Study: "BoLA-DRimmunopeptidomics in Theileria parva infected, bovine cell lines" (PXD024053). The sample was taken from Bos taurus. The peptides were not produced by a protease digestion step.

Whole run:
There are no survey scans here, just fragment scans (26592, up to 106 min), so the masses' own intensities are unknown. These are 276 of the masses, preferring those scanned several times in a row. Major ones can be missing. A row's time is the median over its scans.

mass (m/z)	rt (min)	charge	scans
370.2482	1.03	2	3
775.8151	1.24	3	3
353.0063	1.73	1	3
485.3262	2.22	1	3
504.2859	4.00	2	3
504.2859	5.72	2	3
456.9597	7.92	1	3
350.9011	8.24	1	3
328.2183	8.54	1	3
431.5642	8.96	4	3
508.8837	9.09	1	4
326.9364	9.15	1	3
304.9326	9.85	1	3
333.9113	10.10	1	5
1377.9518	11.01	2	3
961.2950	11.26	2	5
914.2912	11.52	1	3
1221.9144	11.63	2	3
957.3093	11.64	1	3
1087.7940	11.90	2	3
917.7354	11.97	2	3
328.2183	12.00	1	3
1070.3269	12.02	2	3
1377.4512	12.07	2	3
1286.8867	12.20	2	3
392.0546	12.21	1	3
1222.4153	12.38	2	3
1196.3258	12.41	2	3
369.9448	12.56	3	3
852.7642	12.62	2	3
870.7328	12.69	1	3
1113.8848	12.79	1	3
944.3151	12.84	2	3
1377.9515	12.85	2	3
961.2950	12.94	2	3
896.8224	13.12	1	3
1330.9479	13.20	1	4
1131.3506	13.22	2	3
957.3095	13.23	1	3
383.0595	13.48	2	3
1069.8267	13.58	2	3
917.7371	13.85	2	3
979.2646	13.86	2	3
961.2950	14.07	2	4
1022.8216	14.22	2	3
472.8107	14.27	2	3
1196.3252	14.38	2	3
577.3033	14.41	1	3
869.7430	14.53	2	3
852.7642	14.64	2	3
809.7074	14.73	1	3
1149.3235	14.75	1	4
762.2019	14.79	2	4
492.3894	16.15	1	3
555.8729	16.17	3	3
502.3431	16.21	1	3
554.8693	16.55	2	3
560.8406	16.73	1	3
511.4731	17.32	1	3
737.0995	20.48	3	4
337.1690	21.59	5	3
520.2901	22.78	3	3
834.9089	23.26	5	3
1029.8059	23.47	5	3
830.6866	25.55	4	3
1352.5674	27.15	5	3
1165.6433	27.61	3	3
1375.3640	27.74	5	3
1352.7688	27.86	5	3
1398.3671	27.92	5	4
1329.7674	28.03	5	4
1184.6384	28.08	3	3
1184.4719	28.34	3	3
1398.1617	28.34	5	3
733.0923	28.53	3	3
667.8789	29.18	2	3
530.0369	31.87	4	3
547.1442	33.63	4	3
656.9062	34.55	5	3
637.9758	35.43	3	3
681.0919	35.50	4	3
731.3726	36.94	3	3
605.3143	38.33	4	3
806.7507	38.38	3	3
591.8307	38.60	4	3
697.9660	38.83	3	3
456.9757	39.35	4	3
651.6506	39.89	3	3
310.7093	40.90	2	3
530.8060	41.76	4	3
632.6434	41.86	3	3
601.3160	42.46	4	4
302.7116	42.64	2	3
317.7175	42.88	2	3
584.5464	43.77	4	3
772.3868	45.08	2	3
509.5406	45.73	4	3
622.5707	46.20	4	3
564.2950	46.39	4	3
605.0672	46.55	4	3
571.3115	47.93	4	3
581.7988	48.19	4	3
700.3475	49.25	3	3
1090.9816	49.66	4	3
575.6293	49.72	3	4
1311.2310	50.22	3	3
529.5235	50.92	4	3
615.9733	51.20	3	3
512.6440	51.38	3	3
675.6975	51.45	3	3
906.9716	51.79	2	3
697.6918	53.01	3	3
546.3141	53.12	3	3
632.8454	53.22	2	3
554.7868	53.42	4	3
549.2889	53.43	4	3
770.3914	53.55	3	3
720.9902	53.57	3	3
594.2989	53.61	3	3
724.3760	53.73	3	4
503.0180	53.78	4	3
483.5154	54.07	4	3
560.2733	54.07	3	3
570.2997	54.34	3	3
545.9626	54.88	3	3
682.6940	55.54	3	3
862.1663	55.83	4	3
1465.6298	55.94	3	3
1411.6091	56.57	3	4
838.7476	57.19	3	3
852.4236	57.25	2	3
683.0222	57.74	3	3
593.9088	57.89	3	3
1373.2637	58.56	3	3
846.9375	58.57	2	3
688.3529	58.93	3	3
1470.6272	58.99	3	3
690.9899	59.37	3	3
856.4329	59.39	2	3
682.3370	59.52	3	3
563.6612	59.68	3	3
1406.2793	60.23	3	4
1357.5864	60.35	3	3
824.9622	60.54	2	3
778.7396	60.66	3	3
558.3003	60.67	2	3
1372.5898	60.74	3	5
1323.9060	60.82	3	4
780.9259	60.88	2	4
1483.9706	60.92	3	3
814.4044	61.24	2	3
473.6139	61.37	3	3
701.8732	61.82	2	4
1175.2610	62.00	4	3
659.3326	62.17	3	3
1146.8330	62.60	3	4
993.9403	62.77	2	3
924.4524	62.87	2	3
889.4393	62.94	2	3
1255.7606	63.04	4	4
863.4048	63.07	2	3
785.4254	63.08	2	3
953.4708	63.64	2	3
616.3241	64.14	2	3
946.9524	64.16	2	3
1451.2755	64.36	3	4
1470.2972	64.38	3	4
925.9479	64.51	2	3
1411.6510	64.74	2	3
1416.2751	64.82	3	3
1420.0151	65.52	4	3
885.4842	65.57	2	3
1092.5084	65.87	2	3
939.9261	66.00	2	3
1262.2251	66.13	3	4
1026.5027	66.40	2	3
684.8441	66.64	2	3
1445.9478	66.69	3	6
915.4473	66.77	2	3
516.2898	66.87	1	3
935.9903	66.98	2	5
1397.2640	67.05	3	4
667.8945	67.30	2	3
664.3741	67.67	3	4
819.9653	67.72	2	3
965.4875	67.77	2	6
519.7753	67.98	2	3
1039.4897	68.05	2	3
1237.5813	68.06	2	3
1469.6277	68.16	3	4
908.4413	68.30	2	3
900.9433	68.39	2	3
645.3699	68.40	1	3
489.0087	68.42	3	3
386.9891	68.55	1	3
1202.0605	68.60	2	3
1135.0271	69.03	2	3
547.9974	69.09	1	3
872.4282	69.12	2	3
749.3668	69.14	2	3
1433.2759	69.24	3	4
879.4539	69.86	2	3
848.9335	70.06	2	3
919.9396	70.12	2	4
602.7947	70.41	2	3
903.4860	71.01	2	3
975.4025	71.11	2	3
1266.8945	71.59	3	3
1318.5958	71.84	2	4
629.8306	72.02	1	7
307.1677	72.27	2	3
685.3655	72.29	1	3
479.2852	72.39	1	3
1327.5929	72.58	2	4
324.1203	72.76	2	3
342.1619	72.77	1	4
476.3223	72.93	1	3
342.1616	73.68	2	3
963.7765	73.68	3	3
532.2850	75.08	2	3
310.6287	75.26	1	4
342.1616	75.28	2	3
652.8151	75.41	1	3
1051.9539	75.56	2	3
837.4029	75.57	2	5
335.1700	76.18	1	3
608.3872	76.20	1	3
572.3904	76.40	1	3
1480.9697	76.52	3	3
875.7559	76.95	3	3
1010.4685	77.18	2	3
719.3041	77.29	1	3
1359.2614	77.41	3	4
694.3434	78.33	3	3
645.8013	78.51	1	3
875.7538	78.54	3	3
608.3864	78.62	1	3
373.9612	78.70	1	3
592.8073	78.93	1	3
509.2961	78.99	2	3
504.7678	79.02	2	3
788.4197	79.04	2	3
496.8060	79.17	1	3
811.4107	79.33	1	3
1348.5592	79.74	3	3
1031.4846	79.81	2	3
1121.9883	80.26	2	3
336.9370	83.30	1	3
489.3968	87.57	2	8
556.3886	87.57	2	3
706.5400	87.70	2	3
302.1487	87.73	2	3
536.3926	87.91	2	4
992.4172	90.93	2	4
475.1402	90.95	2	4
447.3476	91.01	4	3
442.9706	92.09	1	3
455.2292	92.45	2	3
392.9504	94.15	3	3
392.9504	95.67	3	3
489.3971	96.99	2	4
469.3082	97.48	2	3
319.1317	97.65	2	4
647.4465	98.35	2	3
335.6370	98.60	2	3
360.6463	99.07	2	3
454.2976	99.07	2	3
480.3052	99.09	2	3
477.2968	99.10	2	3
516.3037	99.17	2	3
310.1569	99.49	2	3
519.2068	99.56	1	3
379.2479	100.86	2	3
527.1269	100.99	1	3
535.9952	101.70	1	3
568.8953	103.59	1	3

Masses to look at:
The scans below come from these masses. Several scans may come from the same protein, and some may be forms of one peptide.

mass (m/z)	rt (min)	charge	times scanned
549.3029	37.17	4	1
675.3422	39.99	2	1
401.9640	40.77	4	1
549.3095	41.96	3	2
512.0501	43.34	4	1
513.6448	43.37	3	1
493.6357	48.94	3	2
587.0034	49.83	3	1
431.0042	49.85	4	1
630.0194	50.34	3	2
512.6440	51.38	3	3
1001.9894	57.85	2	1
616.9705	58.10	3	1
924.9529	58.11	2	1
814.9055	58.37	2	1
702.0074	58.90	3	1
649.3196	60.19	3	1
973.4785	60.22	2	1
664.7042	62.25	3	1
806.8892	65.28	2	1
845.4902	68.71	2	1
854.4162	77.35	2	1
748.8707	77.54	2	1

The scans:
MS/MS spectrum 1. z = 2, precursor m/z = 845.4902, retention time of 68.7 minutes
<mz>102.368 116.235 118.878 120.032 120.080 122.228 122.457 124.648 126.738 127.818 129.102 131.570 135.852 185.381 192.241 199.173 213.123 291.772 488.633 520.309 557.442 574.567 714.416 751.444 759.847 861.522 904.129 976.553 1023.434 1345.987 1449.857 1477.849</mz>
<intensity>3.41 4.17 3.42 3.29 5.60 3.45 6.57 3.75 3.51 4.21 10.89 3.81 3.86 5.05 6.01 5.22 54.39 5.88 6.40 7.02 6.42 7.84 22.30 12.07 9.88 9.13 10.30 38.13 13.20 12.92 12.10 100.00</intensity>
Ions assigned: y2 +PP (213.12) | y5 +PPL (520.31) | y7 +PP (714.42) | b7 (751.44) | b9 +PQ (976.55) | b14 (1477.85) | a14 (1449.86)
Sequences that fit:
* DVPGRLLPQPPPPLPP 90%

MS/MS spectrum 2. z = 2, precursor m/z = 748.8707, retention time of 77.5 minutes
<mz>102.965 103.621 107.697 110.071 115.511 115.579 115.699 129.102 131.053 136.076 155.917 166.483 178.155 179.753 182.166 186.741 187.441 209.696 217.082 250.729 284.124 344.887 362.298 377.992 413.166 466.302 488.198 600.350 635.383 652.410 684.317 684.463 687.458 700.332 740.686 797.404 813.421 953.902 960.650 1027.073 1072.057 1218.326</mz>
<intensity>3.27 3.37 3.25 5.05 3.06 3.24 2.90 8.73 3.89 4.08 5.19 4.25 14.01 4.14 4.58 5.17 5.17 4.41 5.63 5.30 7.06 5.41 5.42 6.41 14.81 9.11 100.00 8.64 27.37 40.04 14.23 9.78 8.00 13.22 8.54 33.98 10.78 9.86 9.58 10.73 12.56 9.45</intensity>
Ions assigned: y5 (488.20) | y7 +PV (684.32) | y8 +L (797.40) | b2 +SE (217.08) | b7 (700.33) | b8 +L (813.42) | internal-PGE (284.12) | internal-PGEE (413.17) | internal-PLAAL (466.30)
Sequences that fit:
* SEMPLAALPVPGEEG 90%

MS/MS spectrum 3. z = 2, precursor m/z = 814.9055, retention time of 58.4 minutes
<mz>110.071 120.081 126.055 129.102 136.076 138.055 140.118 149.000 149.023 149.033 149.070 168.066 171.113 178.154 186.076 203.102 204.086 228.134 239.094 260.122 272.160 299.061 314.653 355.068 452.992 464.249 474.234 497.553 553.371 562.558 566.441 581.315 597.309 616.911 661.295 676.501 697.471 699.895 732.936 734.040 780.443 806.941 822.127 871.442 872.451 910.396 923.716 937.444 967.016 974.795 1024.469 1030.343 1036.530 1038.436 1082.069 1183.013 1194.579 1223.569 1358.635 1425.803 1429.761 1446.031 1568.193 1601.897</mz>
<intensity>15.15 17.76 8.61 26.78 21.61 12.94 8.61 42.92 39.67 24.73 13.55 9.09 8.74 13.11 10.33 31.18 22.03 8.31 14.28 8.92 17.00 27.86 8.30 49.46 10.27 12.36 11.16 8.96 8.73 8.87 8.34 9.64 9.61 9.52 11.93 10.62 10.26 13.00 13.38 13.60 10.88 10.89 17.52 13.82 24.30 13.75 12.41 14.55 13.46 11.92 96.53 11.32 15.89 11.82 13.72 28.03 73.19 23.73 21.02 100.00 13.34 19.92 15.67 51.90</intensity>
Ions assigned: y2 +PS (203.10) | y3 +G (260.12) | y6 +HTY (661.30) | y8 +IY (937.44) | y9 +S (1024.47) | y11 +GI (1194.58) | b2 +IG (171.11) | b3 +T (272.16) | b5-H2O (474.23) | imm. H (110.07) | imm. Y (136.08)
Sequences that fit:
* IGTYGISIYHTYGPS 99%

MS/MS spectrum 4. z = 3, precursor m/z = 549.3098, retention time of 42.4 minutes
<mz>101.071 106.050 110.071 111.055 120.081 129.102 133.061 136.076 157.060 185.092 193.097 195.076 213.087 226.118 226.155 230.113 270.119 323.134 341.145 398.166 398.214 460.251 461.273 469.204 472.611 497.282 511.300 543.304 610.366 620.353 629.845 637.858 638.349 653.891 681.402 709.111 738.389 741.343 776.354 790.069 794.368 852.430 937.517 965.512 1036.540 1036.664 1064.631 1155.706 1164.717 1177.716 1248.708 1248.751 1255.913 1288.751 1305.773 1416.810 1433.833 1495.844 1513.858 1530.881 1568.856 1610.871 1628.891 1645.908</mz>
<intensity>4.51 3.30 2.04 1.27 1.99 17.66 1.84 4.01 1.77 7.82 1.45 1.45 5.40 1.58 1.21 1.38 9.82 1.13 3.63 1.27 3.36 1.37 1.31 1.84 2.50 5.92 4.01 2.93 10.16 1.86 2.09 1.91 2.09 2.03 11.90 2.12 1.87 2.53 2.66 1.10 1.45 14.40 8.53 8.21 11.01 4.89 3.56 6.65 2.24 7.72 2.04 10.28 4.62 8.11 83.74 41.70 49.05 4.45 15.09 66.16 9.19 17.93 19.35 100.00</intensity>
Ions assigned: y1 +N (133.06) | y2 +H (270.12) | y3 +K (398.21) | y4 +V (497.28) | y5 +I (610.37) | y6 +A (681.40) | y9 +RNI (1064.63) | y10 +L (1177.72) | y11 +A (1248.75) | y12 +G (1305.77) | y13 +Q (1433.83) | y14 +P (1530.88) | b2 +DP (213.09) | b3 +Q (341.15) | b4 +G (398.17) | b5 +A (469.20) | b7 +LR (738.39) | b8 +N (852.43) | b9 +I (965.51) | b12 +AIV (1248.71) | b14 +KH (1513.86) | y12-NH3 (1288.75) | y13-NH3 (1416.81) | b2-H2O (195.08) | b3-H2O (323.13) | b14-H2O (1495.84) | a2 (185.09) | a9 (937.52) | precursor-H2O+++ (543.30) | precursor (1645.91) | internal-PQ (226.12) | imm. Q (101.07) | imm. H (110.07)
Sequences that fit:
* DPQGALRNIAIVKHN 99%

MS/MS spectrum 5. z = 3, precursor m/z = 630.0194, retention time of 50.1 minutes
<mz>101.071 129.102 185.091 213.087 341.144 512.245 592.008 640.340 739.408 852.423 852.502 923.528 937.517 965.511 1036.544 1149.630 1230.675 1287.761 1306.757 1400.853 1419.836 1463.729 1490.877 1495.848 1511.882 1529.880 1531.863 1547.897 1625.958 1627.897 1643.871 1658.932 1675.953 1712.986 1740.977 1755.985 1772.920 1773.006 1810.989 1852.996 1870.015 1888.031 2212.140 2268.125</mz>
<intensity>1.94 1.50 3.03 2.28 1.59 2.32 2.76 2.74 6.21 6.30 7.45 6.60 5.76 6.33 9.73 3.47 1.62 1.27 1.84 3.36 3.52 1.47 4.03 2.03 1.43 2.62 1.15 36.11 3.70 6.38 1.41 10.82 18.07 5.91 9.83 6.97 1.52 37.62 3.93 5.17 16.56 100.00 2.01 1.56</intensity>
Compared with scan 4, the neutral mass is about 242.13 Da heavier. Recurring here: that scan's b2, b3, b8 and b9. Shifted by that mass: that scan's y2 to 512.25 (y4 here), y3 to 640.34 (y5 here), y4 to 739.41 (y6 here), y6 to 923.53 (y8 here), y9 to 1306.76 (y11 here).
Ions assigned: y4 (512.25) | y5 +K (640.34) | y6 +V (739.41) | y8 +AI (923.53) | y11 +RNI (1306.76) | y12 +L (1419.84) | y13 +A (1490.88) | y14 +G (1547.90) | y15 +Q (1675.95) | y16 +P (1773.01) | b2 +DP (213.09) | b3 +Q (341.14) | b8 (852.42) | b9 +I (965.51) | b10 +A (1036.54) | b11 +I (1149.63) | b15 (1627.90) | b16 +L (1740.98) | y14-H2O (1529.88) | y15-NH3 (1658.93) | y16-NH3 (1755.99) | b14-H2O (1495.85) | a2 (185.09) | a9 (937.52) | a16 (1712.99) | precursor (1888.03) | imm. Q (101.07)
Sequences that fit:
* DPQGALRNIAIVKHNLE 99%

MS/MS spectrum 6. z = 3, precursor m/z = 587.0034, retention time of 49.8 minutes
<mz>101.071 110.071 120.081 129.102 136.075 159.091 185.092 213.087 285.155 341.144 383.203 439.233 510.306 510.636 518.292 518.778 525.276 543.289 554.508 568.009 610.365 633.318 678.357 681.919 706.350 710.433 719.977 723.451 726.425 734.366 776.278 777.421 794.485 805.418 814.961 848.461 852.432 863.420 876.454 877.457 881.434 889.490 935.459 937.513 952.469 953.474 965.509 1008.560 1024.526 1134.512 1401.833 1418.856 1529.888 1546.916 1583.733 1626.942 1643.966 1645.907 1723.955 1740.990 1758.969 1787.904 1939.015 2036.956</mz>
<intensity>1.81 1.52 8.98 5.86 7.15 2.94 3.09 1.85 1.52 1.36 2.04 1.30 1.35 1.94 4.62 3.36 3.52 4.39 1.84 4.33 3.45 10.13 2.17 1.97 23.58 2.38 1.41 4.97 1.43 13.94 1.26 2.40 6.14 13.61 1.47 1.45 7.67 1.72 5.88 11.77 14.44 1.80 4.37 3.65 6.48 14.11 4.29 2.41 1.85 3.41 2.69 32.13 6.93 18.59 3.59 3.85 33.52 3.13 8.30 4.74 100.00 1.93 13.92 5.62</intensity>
Relative to scan 4, this peptide measures about 113.08 Da heavier. The peaks in common include that scan's b2, b3, b8 and b9. Shifted by that mass: that scan's y2 to 383.20 (y3 here), y4 to 610.37 (y5 here), y5 to 723.45 (y6 here), y6 to 794.49 (y7 here), y12 to 1418.86 (y13 here).
Ions assigned: y3 +HNL (383.20) | y5 +VK (610.37) | y6 +I (723.45) | y7 +A (794.49) | y13 (1418.86) | y14 +Q (1546.92) | y15 +P (1643.97) | b2 +DP (213.09) | b3 +Q (341.14) | b8 (852.43) | b9 +I (965.51) | b10++ +A (518.78) | y13-NH3 (1401.83) | y14-NH3 (1529.89) | y15-NH3 (1626.94) | a2 (185.09) | a9 (937.51) | imm. Q (101.07) | imm. H (110.07)
Sequences that fit:
* DPQGALRNIAIVKHNL 99%
Probably co-isolated: RTTPSYVAFTDTERL (3+, m/z 586.30): y4 (518.29) | b5 (543.29) | y5 (633.32) | b6 (706.35) | y6 (734.37) | b7 (805.42) | b8 (876.45) | y7 (881.43) | y8 (952.47)

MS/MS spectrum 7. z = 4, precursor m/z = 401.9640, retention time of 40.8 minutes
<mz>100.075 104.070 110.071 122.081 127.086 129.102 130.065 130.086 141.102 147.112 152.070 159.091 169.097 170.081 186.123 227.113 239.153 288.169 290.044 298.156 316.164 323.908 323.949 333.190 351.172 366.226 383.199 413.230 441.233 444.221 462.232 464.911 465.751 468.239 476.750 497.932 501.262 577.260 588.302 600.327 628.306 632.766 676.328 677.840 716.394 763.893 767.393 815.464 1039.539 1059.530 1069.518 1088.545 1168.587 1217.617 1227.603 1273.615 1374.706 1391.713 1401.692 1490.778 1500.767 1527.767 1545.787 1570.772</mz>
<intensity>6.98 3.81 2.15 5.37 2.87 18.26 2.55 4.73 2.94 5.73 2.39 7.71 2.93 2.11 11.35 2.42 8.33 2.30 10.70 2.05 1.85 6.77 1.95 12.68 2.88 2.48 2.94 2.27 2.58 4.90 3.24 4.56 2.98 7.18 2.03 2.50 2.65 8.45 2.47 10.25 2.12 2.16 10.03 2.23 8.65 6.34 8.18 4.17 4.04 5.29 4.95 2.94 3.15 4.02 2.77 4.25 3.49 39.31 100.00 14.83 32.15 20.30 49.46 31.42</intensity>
Ions assigned: y1 +K (147.11) | y2 +W (333.19) | y3 +E (462.23) | y4 +D (577.26) | y5 +V (676.33) | y8 +HFK (1088.55) | y10 +FR (1391.71) | y11 +V (1490.78) | y1-H2O (129.10) | y1-NH3 (130.09) | y2-NH3 (316.16) | y3-H2O (444.22) | b10-NH3++ (628.31) | a2 (186.12) | internal-HFK (413.23) | internal-FRH (441.23) | internal-FRHF (588.30) | imm. H (110.07) | imm. W (159.09)
Sequences that fit:
* NVFRHFKVDEWK 99%

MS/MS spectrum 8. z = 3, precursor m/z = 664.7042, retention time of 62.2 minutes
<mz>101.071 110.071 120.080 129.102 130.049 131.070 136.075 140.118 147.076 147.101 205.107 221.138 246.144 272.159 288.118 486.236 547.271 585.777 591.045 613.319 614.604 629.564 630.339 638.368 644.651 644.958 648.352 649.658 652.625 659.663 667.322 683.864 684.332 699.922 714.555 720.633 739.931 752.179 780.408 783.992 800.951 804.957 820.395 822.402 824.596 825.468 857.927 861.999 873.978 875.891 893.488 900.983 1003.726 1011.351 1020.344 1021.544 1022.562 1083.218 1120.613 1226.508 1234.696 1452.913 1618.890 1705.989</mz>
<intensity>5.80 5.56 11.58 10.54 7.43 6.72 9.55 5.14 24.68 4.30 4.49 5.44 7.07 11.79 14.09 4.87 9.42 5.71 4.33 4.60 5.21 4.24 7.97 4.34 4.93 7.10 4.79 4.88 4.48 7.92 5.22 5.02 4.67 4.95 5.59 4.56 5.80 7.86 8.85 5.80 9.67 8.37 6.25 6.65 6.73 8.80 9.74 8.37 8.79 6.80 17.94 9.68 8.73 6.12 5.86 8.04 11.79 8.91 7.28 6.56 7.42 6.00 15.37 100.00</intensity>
Ions assigned: y1 +Q (147.08) | y2 +V (246.14) | b6 (667.32) | b7 +L (780.41) | b8 +L (893.49) | b9 +Q (1021.54) | b10 +V (1120.61) | b14 (1618.89) | b15++ +Q (873.98) | y1-NH3 (130.05) | y13-NH3++ (739.93) | b14-H2O++ (800.95) | imm. Q (101.07) | imm. H (110.07)
Sequences that fit:
* MLDHAVLLQVIKEQQVQ 99%

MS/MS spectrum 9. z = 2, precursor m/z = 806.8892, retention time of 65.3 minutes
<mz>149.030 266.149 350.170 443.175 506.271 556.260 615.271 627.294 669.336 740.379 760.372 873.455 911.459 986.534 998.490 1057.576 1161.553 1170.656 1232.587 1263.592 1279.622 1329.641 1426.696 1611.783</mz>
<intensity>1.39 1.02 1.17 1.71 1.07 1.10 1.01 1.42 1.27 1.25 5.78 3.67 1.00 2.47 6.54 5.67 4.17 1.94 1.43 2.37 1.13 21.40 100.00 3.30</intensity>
Ions assigned: y3 +PSF (350.17) | y4 +R (506.27) | y5 +Y (669.34) | y7 +EL (911.46) | y8 +S (998.49) | y9 +Y (1161.55) | y10 +A (1232.59) | y11 +P (1329.64) | y12 +P (1426.70) | b6 (615.27) | b11 (1263.59) | internal-APP (266.15)
Sequences that fit:
* DAPPAYSELYRPSF 99%
Probably co-isolated: SPEEIALLPRTSWN (2+, m/z 806.92): b4 (443.18) | b5 (556.26) | b6 (627.29) | b7 (740.38) | y6 (760.37) | y7 (873.46) | y8 (986.53) | y9 (1057.58) | y10 (1170.66)

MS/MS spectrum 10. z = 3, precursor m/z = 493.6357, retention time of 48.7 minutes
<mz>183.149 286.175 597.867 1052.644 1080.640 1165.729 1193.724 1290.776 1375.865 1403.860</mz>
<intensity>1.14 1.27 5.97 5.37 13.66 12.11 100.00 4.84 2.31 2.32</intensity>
Ions assigned: y3 +PIG (286.18) | b9 (1080.64) | b10 +L (1193.72) | b11 +P (1290.78) | b12 +I (1403.86) | a9 (1052.64) | a10 (1165.73) | a12 (1375.87)
Sequences that fit:
* VARHISRFILPIG 90%

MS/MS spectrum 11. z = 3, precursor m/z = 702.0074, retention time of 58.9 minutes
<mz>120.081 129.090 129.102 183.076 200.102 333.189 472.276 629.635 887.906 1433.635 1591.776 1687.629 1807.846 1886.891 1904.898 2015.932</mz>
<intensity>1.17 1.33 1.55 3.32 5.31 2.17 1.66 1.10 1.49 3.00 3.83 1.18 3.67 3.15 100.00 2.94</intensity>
Ions assigned: y4 (472.28) | y13 (1591.78) | y15 +TD (1807.85) | y16 +P (1904.90) | b2 +AQ (200.10) | y16-H2O (1886.89) | y17-NH3 (2015.93) | b2-NH3 (183.08) | imm. F (120.08)
Sequences that fit:
* AQPTDMRALQDFEEPDKL 60%
* other 40%

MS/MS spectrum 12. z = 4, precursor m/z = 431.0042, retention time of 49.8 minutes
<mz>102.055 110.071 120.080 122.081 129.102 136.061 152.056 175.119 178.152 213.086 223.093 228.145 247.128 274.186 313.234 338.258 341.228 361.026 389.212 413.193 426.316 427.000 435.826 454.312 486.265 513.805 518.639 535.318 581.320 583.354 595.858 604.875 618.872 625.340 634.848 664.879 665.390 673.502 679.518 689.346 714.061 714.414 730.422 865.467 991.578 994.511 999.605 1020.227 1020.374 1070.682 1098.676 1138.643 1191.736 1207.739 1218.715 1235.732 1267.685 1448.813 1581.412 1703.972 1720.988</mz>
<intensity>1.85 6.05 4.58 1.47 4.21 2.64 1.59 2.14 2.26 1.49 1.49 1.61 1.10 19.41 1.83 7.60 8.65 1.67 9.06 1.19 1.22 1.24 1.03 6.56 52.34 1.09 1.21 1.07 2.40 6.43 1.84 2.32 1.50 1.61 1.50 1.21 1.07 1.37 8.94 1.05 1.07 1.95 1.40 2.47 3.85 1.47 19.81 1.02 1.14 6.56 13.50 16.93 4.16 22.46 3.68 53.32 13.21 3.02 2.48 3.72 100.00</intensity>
Ions assigned: y1 +R (175.12) | y2 +V (274.19) | y3 +D (389.21) | y4 +P (486.27) | y8 (991.58) | y9 +F (1138.64) | y10 +E (1267.69) | b2 +RA (228.15) | b3 +L (341.23) | b4 +L (454.31) | b5 +E (583.35) | b6 +F (730.42) | b8 +LR (999.61) | b9 +V (1098.68) | b10 +H (1235.73) | y10-H2O++ (625.34) | b10-NH3 (1218.72) | a3 (313.23) | a4 (426.32) | a9 (1070.68) | a10 (1207.74) | precursor (1720.99) | internal-PD (213.09) | imm. E (102.06) | imm. H (110.07) | imm. F (120.08)
Sequences that fit:
* RALLEFLRVHPDVR 99%

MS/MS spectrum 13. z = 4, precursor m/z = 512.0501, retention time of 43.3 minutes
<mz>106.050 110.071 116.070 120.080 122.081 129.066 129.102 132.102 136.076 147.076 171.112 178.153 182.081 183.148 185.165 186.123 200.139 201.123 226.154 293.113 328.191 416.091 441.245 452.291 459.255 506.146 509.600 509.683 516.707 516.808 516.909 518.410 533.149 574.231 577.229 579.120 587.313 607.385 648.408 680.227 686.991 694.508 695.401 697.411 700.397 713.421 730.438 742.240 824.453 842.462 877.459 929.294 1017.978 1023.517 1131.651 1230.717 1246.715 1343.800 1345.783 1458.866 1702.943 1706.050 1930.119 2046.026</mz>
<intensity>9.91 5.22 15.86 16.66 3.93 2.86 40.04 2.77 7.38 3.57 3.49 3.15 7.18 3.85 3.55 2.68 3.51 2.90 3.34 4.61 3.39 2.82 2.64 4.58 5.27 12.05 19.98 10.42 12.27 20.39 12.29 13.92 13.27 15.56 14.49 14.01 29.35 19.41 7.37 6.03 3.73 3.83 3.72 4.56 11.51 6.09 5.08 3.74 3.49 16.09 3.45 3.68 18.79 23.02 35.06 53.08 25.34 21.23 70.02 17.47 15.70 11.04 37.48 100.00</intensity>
Ions assigned: y1 +P (116.07) | y7++ (452.29) | y10 +DID (1246.72) | y11 +V (1345.78) | y12 +I (1458.87) | b5 (459.26) | b6 +Q (587.31) | b7 +I (700.40) | b17 (1930.12) | b5-H2O (441.25) | imm. Y (136.08)
Sequences that fit:
* KVSGSQIVDIDKRKYLVP 90%

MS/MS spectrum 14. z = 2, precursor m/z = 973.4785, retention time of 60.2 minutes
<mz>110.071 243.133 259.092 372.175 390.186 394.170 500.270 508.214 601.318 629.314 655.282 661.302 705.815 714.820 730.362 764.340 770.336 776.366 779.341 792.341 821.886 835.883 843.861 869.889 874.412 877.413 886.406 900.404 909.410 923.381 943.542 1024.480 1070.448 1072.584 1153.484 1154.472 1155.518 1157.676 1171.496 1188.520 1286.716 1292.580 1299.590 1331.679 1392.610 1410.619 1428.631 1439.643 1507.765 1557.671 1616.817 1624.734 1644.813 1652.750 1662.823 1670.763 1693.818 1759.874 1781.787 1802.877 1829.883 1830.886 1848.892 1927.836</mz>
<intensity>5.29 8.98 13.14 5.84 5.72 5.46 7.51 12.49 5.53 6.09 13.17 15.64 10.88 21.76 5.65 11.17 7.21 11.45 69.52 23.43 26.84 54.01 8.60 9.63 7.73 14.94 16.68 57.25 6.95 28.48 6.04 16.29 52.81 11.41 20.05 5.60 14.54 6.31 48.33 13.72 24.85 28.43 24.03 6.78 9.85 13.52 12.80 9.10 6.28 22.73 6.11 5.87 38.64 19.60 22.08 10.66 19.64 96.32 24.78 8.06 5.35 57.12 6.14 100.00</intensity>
Against scan 9, the neutral mass is about 333.18 Da heavier. Shifted by that mass: that scan's y8 to 1331.68 (y11 here), y11 to 1662.82 (y14 here), y12 to 1759.87 (y15 here).
Ions assigned: y11 (1331.68) | y14 +PAY (1662.82) | y15 +P (1759.87) | b15 (1693.82) | b16 +H (1830.89) | y14-H2O (1644.81) | a16 (1802.88) | imm. H (110.07)
Sequences that fit:
* DAPPAYSELYRPSFVHP 90%

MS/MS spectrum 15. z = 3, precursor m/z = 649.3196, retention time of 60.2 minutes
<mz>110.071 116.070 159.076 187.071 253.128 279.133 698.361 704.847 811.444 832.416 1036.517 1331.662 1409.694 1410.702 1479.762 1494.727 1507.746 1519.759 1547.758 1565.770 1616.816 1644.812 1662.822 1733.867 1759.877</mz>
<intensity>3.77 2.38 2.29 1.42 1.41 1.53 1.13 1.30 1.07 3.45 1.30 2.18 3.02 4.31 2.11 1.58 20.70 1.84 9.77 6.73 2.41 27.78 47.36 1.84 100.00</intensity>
The same neutral mass as scan 14, in a different charge state and at about the same time. The peaks in common include scan 14's y11, y14 and y15.
Ions assigned: y1 +P (116.07) | y2 +H (253.13) | y11 (1331.66) | y12 +Y (1494.73) | y13 +A (1565.77) | y14 +P (1662.82) | y15 +P (1759.88) | b2 +DA (187.07) | y13-H2O (1547.76) | y14-H2O (1644.81) | a2 (159.08) | imm. H (110.07)
Sequences that fit:
* DAPPAYSELYRPSFVHP 90%

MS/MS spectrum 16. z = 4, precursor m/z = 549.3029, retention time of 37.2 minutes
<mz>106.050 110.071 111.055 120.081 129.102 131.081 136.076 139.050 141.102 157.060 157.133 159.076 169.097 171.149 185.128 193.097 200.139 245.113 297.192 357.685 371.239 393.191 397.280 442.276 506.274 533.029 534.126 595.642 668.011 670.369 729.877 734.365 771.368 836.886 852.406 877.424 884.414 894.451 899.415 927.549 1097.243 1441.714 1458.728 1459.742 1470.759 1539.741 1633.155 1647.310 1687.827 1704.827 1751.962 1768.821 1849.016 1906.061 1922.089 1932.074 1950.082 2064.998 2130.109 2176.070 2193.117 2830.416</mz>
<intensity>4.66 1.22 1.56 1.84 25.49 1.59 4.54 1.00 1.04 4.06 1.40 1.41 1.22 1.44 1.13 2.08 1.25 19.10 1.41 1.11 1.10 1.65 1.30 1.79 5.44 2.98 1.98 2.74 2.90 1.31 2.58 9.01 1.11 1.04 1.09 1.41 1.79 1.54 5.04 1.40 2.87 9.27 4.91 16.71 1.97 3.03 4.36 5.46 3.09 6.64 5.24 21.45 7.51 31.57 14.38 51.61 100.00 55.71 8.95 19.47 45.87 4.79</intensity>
Ions assigned: none
Sequences that fit: unassigned
Some peaks fit a peptide that may have been co-isolated: KPAKPMSQMRMATPMLM(ox)RA (4+, m/z 548.78): b3 (297.19) | y3 (393.19) | y4 (506.27) | y6 (734.37) | b13 (1458.73)

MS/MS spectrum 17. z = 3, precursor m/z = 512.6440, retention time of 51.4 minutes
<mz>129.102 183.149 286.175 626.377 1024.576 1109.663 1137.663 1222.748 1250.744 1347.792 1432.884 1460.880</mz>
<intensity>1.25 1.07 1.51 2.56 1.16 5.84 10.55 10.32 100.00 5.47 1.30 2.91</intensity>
Against scan 10, the neutral mass is about 57.02 Da heavier. Recurring here: that scan's y3. Moved by the same mass: that scan's b9 to 1137.66 (b10 here), b10 to 1250.74 (b11 here), b11 to 1347.79 (b12 here), b12 to 1460.88 (b13 here).
Ions assigned: y3 +PIG (286.18) | b9 (1024.58) | b10 +I (1137.66) | b11 +L (1250.74) | b12 +P (1347.79) | b13 +I (1460.88) | a2 (129.10) | a10 (1109.66) | a11 (1222.75) | a13 (1432.88)
Sequences that fit:
* GVARHISRFILPIG 90%

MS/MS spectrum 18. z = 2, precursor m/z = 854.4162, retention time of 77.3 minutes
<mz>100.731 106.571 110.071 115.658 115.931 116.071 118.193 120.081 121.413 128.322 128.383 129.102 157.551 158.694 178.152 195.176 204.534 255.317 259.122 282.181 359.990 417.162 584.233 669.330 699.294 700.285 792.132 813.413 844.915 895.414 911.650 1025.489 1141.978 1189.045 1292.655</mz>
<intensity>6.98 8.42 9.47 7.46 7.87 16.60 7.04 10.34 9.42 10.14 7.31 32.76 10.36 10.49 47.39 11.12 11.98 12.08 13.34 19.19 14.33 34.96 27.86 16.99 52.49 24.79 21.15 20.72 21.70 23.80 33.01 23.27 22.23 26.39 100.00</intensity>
Compared with scan 2, the neutral mass is about 211.09 Da heavier. The peaks in common include scan 2's b8. Shifted by that mass: that scan's y5 to 699.29 (y7 here), y7 to 895.41 (y9 here).
Ions assigned: y1 +P (116.07) | y7 (699.29) | y9 +PV (895.41) | b8 (813.41) | b13 (1292.66) | y6-H2O (584.23) | internal-PLA (282.18)
Sequences that fit:
* SEMPLAALPVPGEEGNP 90%

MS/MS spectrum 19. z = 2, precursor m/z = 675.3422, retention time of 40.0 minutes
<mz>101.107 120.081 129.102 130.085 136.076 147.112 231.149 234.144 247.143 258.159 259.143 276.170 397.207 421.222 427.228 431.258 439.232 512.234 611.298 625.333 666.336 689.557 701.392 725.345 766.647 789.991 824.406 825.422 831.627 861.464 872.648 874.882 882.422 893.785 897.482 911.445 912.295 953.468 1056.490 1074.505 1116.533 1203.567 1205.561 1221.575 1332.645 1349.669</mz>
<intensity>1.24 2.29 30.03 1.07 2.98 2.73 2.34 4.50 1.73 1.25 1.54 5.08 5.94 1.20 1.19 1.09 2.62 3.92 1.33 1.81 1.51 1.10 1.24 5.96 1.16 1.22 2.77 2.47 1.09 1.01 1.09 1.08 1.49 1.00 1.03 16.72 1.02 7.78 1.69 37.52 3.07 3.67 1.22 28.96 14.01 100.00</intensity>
Ions assigned: none
Sequences that fit: not identified

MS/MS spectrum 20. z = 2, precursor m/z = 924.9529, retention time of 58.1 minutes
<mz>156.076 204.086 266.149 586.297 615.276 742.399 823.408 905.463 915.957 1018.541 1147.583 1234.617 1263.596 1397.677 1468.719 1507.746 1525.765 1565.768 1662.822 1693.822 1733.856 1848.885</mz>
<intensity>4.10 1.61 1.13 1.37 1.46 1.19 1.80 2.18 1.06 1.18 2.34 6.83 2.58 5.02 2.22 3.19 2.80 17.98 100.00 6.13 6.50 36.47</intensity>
Against scan 15, this peptide measures about 97.05 Da lighter. Moved by the same mass: scan 15's y11 to 1234.62 (y10 here), y12 to 1397.68 (y11 here), y13 to 1468.72 (y12 here), y14 to 1565.77 (y13 here), y15 to 1662.82 (y14 here).
Ions assigned: y1 +H (156.08) | y5 (586.30) | y6 +R (742.40) | y7 +Y (905.46) | y8 +L (1018.54) | y9 +E (1147.58) | y10 +S (1234.62) | y11 +Y (1397.68) | y12 +A (1468.72) | y13 +P (1565.77) | y14 +P (1662.82) | y15 +A (1733.86) | b6 (615.28) | b11 (1263.60) | b15 (1693.82) | y14-NH3++ (823.41) | precursor (1848.89) | internal-APP (266.15)
Sequences that fit:
* DAPPAYSELYRPSFVH 99%

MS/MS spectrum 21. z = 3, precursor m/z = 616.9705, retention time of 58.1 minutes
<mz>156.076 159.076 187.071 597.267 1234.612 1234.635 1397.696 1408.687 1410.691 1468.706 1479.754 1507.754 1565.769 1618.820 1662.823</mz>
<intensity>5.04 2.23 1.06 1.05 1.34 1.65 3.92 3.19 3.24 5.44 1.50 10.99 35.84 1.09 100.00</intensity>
Same neutral mass as scan 20, at another charge and at about the same time. Recurring here: that scan's y1, y10, y12, y13 and y14.
Ions assigned: y1 +H (156.08) | y10 (1234.61) | y12 +AY (1468.71) | y13 +P (1565.77) | y14 +P (1662.82) | b2 +DA (187.07) | b6-H2O (597.27) | a2 (159.08)
Sequences that fit:
* DAPPAYSELYRPSFVH 90%

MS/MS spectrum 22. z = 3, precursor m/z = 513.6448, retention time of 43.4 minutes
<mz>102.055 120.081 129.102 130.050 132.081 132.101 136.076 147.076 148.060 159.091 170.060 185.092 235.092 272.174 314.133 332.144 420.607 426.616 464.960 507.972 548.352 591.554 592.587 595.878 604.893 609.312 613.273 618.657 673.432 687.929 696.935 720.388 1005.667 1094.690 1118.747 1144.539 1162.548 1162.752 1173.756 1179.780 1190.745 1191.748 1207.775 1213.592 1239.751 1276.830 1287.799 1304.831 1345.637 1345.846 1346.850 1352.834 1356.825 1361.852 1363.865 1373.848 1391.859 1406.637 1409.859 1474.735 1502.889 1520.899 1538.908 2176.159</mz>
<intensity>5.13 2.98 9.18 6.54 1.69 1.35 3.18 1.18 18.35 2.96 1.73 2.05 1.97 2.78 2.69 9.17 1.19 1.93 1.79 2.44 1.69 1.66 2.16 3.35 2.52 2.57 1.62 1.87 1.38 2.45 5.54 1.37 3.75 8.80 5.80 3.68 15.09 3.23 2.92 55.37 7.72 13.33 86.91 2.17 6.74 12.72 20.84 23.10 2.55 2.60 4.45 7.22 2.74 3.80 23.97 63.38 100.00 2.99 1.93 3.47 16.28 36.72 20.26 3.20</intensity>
Ions assigned: y1 +E (148.06) | y2 +S (235.09) | y3 +P (332.14) | y10 (1239.75) | y11 +I (1352.83) | b8 (1094.69) | b9 +L (1207.78) | b10 +P (1304.83) | b11 +S (1391.86) | y1-H2O (130.05) | y3-H2O (314.13) | b9-NH3 (1190.75) | b9-NH3++ (595.88) | b10-NH3 (1287.80) | b11-H2O (1373.85) | a2 (272.17) | a9 (1179.78) | a10 (1276.83) | a11 (1363.87) | precursor-NH3+++ (507.97) | precursor (1538.91) | internal-PS (185.09) | imm. E (102.06) | imm. W (159.09)
Sequences that fit:
* WIIRKRIQLPSE 95%

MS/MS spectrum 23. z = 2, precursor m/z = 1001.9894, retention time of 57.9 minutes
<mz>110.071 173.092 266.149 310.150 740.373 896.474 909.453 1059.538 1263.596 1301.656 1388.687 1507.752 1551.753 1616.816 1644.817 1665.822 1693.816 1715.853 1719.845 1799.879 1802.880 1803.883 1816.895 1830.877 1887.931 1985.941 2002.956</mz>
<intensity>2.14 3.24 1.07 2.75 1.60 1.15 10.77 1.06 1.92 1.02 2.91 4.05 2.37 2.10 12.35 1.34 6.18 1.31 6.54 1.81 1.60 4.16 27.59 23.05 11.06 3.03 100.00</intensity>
Against scan 14, the neutral mass is about 57.02 Da heavier. The peaks in common include that scan's b15 and b16. Shifted by that mass: that scan's y11 to 1388.69 (y12 here), y14 to 1719.85 (y15 here), y15 to 1816.90 (y16 here).
Ions assigned: y2 +PG (173.09) | y3 +H (310.15) | y7 (740.37) | y8 +R (896.47) | y9 +Y (1059.54) | y11 +EL (1301.66) | y12 +S (1388.69) | y13 +Y (1551.75) | y15 +PA (1719.85) | y16 +P (1816.90) | y17 +A (1887.93) | b11 (1263.60) | b15 (1693.82) | b16 +H (1830.88) | y16-NH3 (1799.88) | a15 (1665.82) | a16 (1802.88) | precursor (2002.96) | internal-APP (266.15) | imm. H (110.07)
Sequences that fit:
* DAPPAYSELYRPSFVHPG 99%

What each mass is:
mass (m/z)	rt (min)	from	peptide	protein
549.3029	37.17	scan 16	unassigned	-
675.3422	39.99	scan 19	unassigned	-
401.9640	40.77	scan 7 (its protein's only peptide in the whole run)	NVFRHFKVDEWK	WDR90 (rests on one peptide)
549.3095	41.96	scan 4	DPQGALRNIAIVKHN	BoLA-DQA
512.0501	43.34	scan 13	KVSGSQIVDIDKRKYLVP	GABARAPL2
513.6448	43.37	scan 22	WIIRKRIQLPSE	GABARAPL2
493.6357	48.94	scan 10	VARHISRFILPIG	SLC1A5
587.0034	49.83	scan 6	DPQGALRNIAIVKHNL	BoLA-DQA
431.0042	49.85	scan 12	RALLEFLRVHPDVR	HS3ST3B1
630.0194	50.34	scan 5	DPQGALRNIAIVKHNLE	BoLA-DQA
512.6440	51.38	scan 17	GVARHISRFILPIG	SLC1A5
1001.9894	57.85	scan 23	DAPPAYSELYRPSFVHPG	DAZAP2
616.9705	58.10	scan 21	DAPPAYSELYRPSFVH	DAZAP2
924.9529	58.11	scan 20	DAPPAYSELYRPSFVH	DAZAP2
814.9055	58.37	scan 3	IGTYGISIYHTYGPS	BoLA-DQA
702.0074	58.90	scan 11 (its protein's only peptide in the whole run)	AQPTDMRALQDFEEPDKL (uncertain)	TNK2, if the peptide is right (rests on one peptide)
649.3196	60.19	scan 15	DAPPAYSELYRPSFVHP	DAZAP2
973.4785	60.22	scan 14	DAPPAYSELYRPSFVHP	DAZAP2
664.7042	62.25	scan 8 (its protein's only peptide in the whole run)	MLDHAVLLQVIKEQQVQ	SLC38A10 (rests on one peptide)
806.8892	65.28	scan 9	DAPPAYSELYRPSF	DAZAP2
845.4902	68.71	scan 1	DVPGRLLPQPPPPLPP	HS3ST3B1
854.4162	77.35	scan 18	SEMPLAALPVPGEEGNP	SLC1A5
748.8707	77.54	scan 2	SEMPLAALPVPGEEG	SLC1A5

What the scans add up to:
- Scans 1 and 12: 2 peptides of Sulfotransferase (HS3ST3B1, E1BP03). These scans cover residues 13-28 and 149-162 of its 388 residues.
- Scans 2, 10, 17 and 18: 4 peptides of Neutral amino acid transporter B(0) (SLC1A5, Q95JC7). These scans cover residues 368-381 and 502-518 of its 539 residues.
- Scans 3, 4, 5 and 6: 4 peptides of MHC class II antigen (BoLA-DQA, A0A8T9EC34). These scans cover residues 31-45 and 81-97 of its 255 residues.
- Scans 9, 14, 15, 20, 21 and 23: 4 peptides of DAZ-associated protein 2 (DAZAP2, Q3T0K9). These scans cover residues 37-54 of its 168 residues.
- Scans 13 and 22: 2 peptides of Gamma-aminobutyric acid receptor-associated protein-like 2 (GABARAPL2, P60519). These scans cover residues 35-52 and 62-73 of its 117 residues.